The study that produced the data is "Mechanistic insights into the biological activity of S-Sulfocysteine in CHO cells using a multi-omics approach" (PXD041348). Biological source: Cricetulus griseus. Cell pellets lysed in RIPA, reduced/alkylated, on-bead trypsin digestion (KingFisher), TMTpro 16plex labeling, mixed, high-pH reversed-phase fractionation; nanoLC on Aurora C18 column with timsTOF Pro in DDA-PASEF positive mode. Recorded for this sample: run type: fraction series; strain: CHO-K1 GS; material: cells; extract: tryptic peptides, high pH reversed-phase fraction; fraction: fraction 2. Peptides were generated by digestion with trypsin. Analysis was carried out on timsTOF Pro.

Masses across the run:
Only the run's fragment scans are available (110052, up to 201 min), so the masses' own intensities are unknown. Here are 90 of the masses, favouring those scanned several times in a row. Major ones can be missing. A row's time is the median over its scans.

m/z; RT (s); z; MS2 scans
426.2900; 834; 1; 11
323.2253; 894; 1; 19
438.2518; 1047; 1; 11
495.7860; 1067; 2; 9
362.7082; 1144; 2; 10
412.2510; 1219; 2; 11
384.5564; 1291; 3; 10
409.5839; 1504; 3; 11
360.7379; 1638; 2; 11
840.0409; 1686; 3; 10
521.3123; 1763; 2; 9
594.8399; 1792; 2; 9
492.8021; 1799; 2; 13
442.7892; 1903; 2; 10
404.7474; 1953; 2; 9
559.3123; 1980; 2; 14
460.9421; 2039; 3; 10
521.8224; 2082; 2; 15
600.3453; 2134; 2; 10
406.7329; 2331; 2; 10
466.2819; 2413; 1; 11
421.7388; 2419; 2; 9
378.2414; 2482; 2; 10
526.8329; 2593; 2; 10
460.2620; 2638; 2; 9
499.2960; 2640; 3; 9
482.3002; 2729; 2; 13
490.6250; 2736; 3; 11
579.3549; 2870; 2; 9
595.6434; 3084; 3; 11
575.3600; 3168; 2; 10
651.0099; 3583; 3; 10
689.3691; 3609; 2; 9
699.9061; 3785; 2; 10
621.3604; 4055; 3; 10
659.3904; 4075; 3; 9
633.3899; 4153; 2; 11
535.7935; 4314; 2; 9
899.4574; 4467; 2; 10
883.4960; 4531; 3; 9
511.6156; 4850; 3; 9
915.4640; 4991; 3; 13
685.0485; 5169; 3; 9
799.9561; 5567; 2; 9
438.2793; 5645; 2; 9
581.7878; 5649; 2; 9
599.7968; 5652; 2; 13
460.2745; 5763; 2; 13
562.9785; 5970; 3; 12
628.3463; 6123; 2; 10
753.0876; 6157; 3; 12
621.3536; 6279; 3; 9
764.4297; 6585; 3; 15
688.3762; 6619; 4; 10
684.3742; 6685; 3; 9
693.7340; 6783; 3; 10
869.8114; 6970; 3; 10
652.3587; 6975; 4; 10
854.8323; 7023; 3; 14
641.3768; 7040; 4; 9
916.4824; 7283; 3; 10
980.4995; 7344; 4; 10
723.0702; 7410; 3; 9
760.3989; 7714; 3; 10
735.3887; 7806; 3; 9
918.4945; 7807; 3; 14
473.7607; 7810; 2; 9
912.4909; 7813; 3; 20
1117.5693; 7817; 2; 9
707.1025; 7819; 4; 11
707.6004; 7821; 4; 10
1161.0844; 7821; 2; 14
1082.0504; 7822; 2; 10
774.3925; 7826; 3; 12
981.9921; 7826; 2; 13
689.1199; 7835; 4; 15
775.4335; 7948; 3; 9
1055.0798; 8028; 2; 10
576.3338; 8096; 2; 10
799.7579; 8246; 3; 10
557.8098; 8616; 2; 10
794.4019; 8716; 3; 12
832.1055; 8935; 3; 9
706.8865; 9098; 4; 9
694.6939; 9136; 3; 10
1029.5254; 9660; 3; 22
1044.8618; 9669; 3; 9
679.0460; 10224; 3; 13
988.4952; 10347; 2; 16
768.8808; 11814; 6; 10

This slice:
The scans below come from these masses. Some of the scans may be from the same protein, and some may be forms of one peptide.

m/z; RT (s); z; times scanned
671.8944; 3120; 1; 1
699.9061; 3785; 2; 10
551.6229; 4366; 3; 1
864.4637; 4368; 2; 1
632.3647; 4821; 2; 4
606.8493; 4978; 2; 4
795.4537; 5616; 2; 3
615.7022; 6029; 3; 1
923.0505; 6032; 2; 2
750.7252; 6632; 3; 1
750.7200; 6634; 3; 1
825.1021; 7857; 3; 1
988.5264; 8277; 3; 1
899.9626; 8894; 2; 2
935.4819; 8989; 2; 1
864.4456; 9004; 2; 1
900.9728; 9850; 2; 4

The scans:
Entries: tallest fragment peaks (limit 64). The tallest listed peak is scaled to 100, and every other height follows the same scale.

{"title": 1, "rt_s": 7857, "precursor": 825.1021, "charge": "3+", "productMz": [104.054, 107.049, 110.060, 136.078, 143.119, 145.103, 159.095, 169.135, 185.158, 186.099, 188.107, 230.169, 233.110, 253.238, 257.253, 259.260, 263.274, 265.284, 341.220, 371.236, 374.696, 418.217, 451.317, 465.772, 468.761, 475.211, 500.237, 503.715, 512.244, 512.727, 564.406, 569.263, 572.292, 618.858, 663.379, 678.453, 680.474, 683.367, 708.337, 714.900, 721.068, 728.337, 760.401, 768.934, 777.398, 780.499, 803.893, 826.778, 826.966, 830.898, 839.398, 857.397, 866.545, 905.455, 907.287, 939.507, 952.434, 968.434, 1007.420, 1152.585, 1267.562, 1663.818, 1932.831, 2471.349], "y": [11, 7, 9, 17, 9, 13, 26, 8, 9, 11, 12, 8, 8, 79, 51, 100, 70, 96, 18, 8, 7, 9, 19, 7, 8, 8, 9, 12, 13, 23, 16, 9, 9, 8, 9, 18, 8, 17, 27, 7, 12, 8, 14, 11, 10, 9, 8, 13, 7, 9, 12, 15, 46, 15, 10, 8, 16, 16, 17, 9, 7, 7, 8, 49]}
Ranking:
1. [TMTpro]-NEC[Carbamidomethyl]MQGLEVIESTNLK[TMTpro] [0.90]
Identified fragments: b3 708.337; y1 451.317; y3 678.453; b6-17 1007.420; y2 564.406; M immonium 104.054

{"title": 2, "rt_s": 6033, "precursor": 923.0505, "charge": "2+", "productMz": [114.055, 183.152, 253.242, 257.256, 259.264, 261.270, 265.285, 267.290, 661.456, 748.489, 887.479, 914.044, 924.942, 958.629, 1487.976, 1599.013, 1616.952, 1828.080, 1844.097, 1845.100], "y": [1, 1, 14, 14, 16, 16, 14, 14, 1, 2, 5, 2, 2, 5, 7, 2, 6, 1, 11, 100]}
Ranking:
1. [Acetyl]-ADEPK[TMTpro]PISPLK[TMTpro] [0.90]
Identified fragments: precursor 1845.100; y8 1487.976; b5 887.479; y6 958.629; y4 748.489; precursor-18^2+ 914.044; y9-18 1599.013; y3 661.456; b1 114.055

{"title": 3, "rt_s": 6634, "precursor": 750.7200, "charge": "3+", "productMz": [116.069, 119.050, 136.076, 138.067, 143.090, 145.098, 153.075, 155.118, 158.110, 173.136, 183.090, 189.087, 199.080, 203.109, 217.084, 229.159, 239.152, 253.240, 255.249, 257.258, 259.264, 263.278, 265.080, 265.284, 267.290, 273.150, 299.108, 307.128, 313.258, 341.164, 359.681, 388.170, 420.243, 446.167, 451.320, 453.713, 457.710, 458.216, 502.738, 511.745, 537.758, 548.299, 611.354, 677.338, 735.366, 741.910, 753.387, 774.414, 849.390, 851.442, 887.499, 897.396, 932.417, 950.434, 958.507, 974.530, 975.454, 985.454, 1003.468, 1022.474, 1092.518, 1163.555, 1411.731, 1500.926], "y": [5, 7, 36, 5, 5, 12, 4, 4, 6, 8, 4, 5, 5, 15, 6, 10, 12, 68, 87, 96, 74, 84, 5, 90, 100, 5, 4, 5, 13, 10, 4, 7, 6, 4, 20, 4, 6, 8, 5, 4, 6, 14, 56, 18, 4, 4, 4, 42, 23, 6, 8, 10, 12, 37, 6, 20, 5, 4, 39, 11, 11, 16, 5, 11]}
Ranking:
1. [TMTpro]-DQEGDTAAALSLYC[Carbamidomethyl]K[TMTpro] [0.99]
Identified fragments: y2 611.354; y3 774.414; b7-18 1003.468; b6 950.434; Y immonium 136.076; b5 849.390; y1 451.320; y5 974.530; b3 677.338; b9 1163.555; b2 548.299; b6-18 932.417; b8 1092.518; y4 887.499; b1 420.243

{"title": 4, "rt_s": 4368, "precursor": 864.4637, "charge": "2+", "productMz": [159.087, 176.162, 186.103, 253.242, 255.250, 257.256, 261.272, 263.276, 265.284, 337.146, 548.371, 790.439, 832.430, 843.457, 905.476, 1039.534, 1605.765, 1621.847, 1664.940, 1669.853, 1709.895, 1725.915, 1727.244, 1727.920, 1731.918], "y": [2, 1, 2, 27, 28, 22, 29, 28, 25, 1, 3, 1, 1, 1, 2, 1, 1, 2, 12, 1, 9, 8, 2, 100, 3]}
Ranking:
1. [TMTpro]-QQGATDWGEK[TMTpro] [0.90]
Identified fragments: precursor 1727.920; b6 905.476; y6 1039.534; b5 790.439

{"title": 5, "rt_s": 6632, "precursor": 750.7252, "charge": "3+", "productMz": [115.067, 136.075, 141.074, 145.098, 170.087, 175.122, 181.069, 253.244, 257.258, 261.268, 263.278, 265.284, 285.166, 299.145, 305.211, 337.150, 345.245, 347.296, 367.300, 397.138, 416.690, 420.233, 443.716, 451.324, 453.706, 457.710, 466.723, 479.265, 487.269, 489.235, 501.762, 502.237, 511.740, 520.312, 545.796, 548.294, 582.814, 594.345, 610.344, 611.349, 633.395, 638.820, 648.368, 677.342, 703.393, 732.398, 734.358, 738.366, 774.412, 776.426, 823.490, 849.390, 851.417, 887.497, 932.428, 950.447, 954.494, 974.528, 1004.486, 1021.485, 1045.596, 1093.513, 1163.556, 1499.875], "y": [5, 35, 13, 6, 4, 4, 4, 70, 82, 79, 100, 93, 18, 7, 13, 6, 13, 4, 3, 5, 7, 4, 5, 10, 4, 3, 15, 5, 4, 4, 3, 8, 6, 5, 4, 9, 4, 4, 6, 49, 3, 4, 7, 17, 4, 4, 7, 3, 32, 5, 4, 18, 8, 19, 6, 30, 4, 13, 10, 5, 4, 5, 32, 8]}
The same precursor as scan 3 and at about the same time. Recurring here: that scan's b5, b6, b9, y1, y2, y3, y4 and y5.
Ranking:
1. [TMTpro]-DQEGDTAAALSLYC[Carbamidomethyl]K[TMTpro] [0.99]
Identified fragments: y2 611.349; Y immonium 136.075; y3 774.412; b9 1163.556; b6 950.447; y4 887.497; b5 849.390; b3 677.342; y5 974.528; y1 451.324; b2 548.294; b4 734.358; b6-18 932.428; b7 1021.485; a2 520.312; b1 420.233

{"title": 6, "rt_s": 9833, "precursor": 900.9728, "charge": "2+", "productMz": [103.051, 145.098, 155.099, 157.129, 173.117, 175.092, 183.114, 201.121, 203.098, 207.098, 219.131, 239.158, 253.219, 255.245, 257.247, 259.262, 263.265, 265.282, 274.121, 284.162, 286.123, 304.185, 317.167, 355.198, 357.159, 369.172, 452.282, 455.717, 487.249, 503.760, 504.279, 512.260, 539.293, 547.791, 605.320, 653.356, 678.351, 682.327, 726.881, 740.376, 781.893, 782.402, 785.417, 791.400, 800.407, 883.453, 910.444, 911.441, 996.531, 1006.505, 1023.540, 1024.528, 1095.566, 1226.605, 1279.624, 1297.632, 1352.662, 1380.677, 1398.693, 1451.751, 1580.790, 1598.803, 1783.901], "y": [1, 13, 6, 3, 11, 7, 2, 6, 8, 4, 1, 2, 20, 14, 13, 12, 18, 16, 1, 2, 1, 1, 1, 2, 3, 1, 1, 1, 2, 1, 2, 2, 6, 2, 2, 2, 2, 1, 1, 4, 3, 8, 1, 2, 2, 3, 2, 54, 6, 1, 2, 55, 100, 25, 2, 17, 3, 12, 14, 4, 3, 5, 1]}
Ranking: unidentified

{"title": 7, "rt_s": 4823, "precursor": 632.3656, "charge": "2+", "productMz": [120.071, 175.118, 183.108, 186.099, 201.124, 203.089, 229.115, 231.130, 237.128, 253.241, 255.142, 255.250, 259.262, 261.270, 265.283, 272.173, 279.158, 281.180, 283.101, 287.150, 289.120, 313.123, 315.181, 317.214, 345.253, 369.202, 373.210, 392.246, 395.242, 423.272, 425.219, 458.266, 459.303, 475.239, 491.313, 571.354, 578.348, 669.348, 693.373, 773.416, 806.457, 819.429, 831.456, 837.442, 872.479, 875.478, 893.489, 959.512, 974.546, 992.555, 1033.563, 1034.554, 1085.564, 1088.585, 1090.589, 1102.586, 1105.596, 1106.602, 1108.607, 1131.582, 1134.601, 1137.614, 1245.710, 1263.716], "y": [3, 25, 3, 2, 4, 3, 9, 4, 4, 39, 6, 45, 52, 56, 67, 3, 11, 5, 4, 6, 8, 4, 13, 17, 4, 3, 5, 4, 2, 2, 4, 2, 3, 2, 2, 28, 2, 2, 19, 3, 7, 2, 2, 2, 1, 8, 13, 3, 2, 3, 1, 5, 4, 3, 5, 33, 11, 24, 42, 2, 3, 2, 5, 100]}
Ranking:
1. [TMTpro]-SVSDLSVPR [0.99]
Identified fragments: precursor 1263.716; y5 571.354; y1 175.118; b4 693.373; b6 893.489; b6-18 875.478; b5 806.457; y2-17 255.142; b1 392.246; y2 272.173; b7 992.555; y7 773.416; y4 458.266; b7-18 974.546; b2 491.313; y6-17 669.348; b3 578.348; y8 872.479

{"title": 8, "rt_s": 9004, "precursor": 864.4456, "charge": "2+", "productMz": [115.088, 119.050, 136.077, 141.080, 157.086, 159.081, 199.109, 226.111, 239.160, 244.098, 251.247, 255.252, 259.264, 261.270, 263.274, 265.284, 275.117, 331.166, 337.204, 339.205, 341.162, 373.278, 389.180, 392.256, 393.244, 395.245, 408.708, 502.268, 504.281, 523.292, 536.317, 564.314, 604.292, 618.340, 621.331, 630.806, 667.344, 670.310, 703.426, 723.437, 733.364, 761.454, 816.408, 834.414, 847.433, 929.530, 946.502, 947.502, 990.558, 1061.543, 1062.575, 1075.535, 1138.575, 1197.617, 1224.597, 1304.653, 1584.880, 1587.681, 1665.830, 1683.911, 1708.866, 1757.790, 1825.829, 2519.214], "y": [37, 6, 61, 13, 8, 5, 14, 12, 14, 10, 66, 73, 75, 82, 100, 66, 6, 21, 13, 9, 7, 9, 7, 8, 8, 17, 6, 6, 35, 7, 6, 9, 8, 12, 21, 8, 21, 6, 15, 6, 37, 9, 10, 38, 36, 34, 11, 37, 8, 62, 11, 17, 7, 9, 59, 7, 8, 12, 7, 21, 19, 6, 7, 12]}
Ranking:
1. [TMTpro]-SPEDTLNYPQLF [0.99]
Identified fragments: b7 1061.543; Y immonium 136.077; b8 1224.597; b5 834.414; b6 947.502; b4 733.364; y4 504.281; y5 667.344; b3 618.340; b5-18 816.408; int. YPQ 389.180; int. YPQL 502.268

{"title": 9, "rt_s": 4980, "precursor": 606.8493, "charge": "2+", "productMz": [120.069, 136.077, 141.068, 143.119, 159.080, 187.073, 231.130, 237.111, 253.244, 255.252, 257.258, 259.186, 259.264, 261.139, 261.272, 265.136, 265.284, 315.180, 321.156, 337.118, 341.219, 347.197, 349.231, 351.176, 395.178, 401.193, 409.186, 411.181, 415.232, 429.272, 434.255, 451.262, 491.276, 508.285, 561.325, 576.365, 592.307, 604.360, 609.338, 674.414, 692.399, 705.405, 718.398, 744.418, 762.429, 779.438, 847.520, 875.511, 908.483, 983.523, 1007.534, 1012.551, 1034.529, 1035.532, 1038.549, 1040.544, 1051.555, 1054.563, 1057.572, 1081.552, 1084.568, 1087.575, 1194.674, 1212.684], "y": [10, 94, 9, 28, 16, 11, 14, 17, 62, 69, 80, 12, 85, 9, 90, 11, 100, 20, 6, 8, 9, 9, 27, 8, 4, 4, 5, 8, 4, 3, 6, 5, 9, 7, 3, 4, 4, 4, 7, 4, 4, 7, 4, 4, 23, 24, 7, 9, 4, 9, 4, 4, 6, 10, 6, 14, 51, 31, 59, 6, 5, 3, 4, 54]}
Ranking:
1. [TMTpro]-EGITGLYR [0.99]
Identified fragments: Y immonium 136.077; precursor 1212.684; y7 779.438; b5 762.429; b2 491.276; b6 875.511; y4 508.285; a6 847.520; y5 609.338; b4 705.405; y2-17 321.156; b1 434.255; y3 451.262; b3 604.360; b5-18 744.418; a3 576.365; y5-17 592.307

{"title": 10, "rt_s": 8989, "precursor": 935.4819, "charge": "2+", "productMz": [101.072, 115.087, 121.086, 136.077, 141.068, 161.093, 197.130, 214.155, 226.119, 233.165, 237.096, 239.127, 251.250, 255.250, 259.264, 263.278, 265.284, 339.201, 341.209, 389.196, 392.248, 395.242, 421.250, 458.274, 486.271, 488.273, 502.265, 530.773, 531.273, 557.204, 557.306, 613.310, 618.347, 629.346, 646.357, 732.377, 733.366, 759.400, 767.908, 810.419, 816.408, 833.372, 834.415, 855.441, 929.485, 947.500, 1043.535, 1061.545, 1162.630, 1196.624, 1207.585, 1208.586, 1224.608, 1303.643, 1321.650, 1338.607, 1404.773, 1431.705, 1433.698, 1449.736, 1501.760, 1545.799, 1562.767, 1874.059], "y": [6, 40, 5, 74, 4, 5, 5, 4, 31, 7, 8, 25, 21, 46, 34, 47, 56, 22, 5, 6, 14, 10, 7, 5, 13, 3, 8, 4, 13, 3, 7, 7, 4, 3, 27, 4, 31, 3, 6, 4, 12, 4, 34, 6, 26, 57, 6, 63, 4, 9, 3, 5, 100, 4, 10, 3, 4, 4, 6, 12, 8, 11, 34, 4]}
Compared with scan 8, this peptide measures about 142.07 Da heavier. Recurring here: scan 8's b3, b4, b5, b6, b7 and b8. Moved by the same mass: that scan's y4 to 646.357 (y6 here).
Ranking:
1. [TMTpro]-SPEDTLNYPQLFAA [0.99]
Identified fragments: b8 1224.608; Y immonium 136.077; b7 1061.545; b6 947.500; b5 834.415; int. PQ 226.119; b4 733.366; y6 646.357; b6-18 929.485; int. PQL 339.201; b1 392.248; int. PQLF 486.271; b10 1449.736; b5-18 816.408; b11-17 1545.799; b9 1321.650; int. YPQL 502.265; int. PQLFA 557.306; y4 421.250; b7-18 1043.535; Q immonium 101.072; y2 161.093; b10-18 1431.705; b3 618.347; b9-18 1303.643; b8-17 1207.585

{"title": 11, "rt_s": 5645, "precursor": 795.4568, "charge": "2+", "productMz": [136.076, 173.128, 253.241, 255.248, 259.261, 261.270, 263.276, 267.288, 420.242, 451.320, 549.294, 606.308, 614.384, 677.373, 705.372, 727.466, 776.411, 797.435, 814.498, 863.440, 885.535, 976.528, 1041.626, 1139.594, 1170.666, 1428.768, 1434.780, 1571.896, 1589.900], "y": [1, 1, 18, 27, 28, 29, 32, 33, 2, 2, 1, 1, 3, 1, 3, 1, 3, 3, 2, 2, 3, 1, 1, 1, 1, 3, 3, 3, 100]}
Ranking:
1. [TMTpro]-DEGVASLYK[TMTpro] [0.90]
Identified fragments: precursor 1589.900; y2 614.384; b4 705.372; b5 776.411; y5 885.535; b6 863.440; y4 814.498; b1 420.242; y1 451.320; y7 1041.626; b7 976.528; y3 727.466; Y immonium 136.076; b3 606.308; y8 1170.666; b8 1139.594

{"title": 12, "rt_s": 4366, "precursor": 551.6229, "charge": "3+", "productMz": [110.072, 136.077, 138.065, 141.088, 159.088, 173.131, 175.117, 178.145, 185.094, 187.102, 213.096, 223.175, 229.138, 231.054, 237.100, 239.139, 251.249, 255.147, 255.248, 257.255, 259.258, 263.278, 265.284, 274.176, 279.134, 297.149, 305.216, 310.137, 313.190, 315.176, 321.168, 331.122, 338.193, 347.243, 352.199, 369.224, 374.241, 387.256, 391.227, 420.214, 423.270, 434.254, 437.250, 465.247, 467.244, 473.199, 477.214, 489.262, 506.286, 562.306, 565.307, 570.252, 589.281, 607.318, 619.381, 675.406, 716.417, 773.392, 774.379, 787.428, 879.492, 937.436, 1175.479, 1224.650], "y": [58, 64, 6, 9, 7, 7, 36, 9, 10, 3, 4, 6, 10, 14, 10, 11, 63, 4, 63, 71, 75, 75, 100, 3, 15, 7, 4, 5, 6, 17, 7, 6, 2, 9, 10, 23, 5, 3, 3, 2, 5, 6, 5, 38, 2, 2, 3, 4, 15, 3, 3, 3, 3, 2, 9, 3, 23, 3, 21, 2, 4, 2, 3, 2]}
Ranking:
1. [TMTpro]-C[Carbamidomethyl]PPDYPIHPPR [0.99]
Identified fragments: Y immonium 136.077; H immonium 110.072; b1 465.247; y1 175.117; y6 716.417; y3 369.224; b4 774.379; y4 506.286; y3-17 352.199; a1 437.250; y4-17 489.262; y2-17 255.147; whole tag 305.216; y7 879.492; b2 562.306; b5 937.436

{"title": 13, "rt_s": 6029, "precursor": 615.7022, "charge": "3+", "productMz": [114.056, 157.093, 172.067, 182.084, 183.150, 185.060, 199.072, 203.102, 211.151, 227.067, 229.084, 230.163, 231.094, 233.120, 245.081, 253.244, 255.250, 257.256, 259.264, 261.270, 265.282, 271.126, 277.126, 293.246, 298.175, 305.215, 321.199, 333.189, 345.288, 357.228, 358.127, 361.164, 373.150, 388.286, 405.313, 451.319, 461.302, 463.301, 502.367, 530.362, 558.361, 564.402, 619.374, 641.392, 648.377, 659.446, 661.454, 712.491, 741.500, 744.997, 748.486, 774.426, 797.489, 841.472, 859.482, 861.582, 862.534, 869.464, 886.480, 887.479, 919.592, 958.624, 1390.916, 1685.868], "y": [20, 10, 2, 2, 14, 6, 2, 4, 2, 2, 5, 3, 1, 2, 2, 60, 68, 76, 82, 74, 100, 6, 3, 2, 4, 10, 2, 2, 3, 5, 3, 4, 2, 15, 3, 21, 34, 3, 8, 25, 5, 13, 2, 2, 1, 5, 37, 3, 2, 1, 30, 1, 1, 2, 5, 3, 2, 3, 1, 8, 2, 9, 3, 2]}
The same neutral mass as scan 2, in a different charge state and at about the same time. Recurring here: scan 2's b1, b5, y3, y4 and y6.
Ranking:
1. [Acetyl]-ADEPK[TMTpro]PISPLK[TMTpro] [0.99]
Identified fragments: y3 661.454; y4 748.486; y1 451.319; b1 114.056; y2 564.402; whole tag 305.215; y6 958.624; b5 887.479; b2 229.084; a5 859.482; y7 1390.916; y5 861.582; b3 358.127; b5-18 869.464

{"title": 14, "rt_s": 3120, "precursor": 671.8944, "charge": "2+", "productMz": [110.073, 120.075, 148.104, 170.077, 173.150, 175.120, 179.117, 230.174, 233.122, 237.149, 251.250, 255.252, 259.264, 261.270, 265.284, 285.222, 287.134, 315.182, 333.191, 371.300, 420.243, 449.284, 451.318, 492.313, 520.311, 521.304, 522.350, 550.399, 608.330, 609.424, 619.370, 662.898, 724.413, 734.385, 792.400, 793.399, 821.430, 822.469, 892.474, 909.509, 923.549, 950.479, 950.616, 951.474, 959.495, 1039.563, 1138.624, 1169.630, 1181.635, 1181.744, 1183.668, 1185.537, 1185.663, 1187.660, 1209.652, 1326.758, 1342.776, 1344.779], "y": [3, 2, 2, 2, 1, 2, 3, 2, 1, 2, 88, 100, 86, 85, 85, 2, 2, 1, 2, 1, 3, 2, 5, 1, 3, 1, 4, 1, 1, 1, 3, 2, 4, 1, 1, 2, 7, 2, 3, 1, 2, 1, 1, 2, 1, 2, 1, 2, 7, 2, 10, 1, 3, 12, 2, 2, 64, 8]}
Ranking:
1. [TMTpro]-SGAVSDAK[TMTpro] [0.90]
Identified fragments: precursor 1342.776; b6 821.430; y1 451.318; y4 724.413; y2 522.350; b4 619.370; b7 892.474; a3 492.313

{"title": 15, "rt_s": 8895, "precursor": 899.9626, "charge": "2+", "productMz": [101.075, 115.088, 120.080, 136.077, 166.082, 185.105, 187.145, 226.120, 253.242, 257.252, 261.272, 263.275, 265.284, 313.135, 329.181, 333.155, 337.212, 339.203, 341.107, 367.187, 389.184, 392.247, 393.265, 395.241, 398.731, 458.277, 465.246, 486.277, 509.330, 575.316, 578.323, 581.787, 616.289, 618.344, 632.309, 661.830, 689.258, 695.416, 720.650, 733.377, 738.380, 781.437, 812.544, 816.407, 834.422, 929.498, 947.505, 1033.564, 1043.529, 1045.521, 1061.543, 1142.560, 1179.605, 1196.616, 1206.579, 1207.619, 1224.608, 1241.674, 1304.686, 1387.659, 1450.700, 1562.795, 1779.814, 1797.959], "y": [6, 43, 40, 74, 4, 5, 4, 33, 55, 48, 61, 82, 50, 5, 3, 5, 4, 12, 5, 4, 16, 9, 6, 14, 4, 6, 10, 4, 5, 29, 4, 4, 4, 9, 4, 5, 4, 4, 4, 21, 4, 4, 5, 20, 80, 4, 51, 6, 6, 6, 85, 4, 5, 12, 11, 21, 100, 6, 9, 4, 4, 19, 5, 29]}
Relative to scan 8, this peptide measures about 71.03 Da heavier. Recurring here: scan 8's b3, b4, b5, b6, b7 and b8. Shifted by that mass: that scan's y4 to 575.316 (y5 here), y5 to 738.380 (y6 here).
Ranking:
1. [TMTpro]-SPEDTLNYPQLFA [0.99]
Identified fragments: b8 1224.608; b7 1061.543; b5 834.422; Y immonium 136.077; b6 947.505; F immonium 120.080; int. PQ 226.120; y5 575.316; b4 733.377; b5-18 816.407; b11 1562.795; int. YPQ 389.184; int. PQL 339.203; a8 1196.616; b8-18 1206.579; b1 392.247; b3 618.344; b7-18 1043.529; y6 738.380; b6-18 929.498; int. TLN 329.181

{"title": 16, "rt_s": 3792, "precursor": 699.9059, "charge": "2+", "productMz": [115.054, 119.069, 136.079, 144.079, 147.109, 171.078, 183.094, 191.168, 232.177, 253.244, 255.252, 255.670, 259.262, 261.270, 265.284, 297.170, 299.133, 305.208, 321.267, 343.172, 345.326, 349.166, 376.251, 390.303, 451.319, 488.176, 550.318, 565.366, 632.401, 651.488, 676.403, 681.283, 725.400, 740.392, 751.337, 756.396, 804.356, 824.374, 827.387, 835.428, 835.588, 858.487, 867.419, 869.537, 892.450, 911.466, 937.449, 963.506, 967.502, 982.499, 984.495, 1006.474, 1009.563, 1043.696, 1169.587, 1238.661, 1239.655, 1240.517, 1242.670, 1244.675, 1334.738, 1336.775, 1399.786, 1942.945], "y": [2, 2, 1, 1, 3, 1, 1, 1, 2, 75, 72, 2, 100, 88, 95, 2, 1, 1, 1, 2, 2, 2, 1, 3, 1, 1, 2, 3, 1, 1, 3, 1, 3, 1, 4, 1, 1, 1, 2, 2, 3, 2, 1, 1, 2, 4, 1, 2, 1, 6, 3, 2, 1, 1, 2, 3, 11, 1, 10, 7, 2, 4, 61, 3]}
Ranking: none found

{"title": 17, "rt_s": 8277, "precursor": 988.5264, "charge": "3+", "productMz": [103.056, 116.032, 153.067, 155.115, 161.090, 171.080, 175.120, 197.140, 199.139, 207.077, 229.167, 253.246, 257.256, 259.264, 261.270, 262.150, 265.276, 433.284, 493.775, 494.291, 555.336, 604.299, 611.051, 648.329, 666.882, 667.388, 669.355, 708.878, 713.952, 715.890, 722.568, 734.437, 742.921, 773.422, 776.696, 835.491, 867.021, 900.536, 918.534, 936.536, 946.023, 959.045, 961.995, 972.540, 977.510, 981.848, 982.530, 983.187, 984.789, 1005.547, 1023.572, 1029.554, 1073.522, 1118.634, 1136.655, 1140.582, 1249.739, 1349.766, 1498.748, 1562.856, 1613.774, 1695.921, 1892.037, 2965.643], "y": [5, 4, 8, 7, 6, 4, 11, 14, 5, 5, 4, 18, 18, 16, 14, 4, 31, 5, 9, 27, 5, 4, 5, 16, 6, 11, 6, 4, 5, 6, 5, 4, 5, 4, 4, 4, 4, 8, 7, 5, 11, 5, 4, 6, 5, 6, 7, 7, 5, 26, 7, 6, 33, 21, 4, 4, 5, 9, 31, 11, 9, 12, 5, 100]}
Ranking:
1. [TMTpro]-QLSTTTSILTDPSQLPEQASEAVSR [0.99]
Identified fragments: y10 1073.522; y14 1498.748; b7-18 1005.547; b8-18 1118.634; y6 648.329; b12 1562.856; y1 175.120; y15 1613.774; precursor-18^3+ 982.530; b7 1023.572; b6-18 918.534; b6 936.536; b9 1249.739; b4 734.437; y2 262.150; b5 835.491; y18-18^2+ 961.995; b8 1136.655

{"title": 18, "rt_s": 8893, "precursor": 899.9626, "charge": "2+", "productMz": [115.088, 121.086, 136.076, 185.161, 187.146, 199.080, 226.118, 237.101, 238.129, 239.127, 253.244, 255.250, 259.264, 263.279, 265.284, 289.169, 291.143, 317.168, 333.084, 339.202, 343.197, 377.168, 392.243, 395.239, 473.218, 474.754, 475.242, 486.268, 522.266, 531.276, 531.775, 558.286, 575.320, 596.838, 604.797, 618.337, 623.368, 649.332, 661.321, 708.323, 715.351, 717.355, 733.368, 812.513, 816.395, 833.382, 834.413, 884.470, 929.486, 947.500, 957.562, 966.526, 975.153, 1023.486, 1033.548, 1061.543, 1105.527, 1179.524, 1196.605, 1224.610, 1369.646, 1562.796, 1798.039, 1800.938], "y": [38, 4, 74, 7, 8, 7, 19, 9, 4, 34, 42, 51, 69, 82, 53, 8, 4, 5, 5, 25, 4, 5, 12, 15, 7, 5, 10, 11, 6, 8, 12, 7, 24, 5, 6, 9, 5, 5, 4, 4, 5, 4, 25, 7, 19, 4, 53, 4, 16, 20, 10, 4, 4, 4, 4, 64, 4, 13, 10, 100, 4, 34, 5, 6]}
The same precursor as scan 15 and at about the same time. Recurring here: that scan's b3, b4, b5, b6, b7, b8, b11 and y5.
Ranking:
1. [TMTpro]-SPEDTLNYPQLFA [0.99]
Identified fragments: b8 1224.610; Y immonium 136.076; b7 1061.543; b5 834.413; b11 1562.796; b4 733.368; int. PQL 339.202; y5 575.320; b6 947.500; int. PQ 226.118; b5-18 816.395; b6-18 929.486; b1 392.243; int. PQLF 486.268; a8 1196.605; b3 618.337; y5-17 558.286; b4-18 715.351; a7 1033.548

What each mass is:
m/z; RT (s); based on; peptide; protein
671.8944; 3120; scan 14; [TMTpro]-SGAVSDAK[TMTpro]; Transformation/transcription domain-associated protein (A0A8C2M7X8)
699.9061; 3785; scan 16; no label; -
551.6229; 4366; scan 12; [TMTpro]-C[Carbamidomethyl]PPDYPIHPPR; Ube2z
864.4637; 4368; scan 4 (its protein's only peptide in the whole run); [TMTpro]-QQGATDWGEK[TMTpro]; DnaJ homolog subfamily C member 4 (G3I879) (rests on one peptide)
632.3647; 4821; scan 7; [TMTpro]-SVSDLSVPR; Slc25a20
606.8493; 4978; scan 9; [TMTpro]-EGITGLYR; Slc25a20
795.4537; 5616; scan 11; [TMTpro]-DEGVASLYK[TMTpro]; Slc25a20
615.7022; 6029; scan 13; [Acetyl]-ADEPK[TMTpro]PISPLK[TMTpro]; Slc25a20
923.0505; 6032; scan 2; [Acetyl]-ADEPK[TMTpro]PISPLK[TMTpro]; Slc25a20
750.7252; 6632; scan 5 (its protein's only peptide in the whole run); [TMTpro]-DQEGDTAAALSLYC[Carbamidomethyl]K[TMTpro]; Serine/threonine-protein kinase ULK3 (A0A061I775) (rests on one peptide)
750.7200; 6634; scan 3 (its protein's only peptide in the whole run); [TMTpro]-DQEGDTAAALSLYC[Carbamidomethyl]K[TMTpro]; Serine/threonine-protein kinase ULK3 (A0A061I775) (rests on one peptide)
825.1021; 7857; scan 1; [TMTpro]-NEC[Carbamidomethyl]MQGLEVIESTNLK[TMTpro]; Transformation/transcription domain-associated protein (A0A8C2M7X8)
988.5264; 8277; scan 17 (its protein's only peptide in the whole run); [TMTpro]-QLSTTTSILTDPSQLPEQASEAVSR; Mlxip (rests on one peptide)
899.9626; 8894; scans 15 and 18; [TMTpro]-SPEDTLNYPQLFA; Slc25a20
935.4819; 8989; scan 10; [TMTpro]-SPEDTLNYPQLFAA; Slc25a20
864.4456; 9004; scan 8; [TMTpro]-SPEDTLNYPQLF; Slc25a20
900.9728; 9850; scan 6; no label; -

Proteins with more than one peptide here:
- Scans 1 and 14: 2 peptides of Transformation/transcription domain-associated protein (A0A8C2M7X8). These scans cover residues 3097-3112 and 3356-3363 of its 3860 residues.
- Scans 2, 7, 8, 9, 10, 11, 13, 15 and 18: 7 peptides of Mitochondrial carnitine/acylcarnitine carrier protein (Slc25a20, G3IB81). These scans cover residues 2-12, 66-73, 103-116, 203-211 and 259-267 of its 301 residues.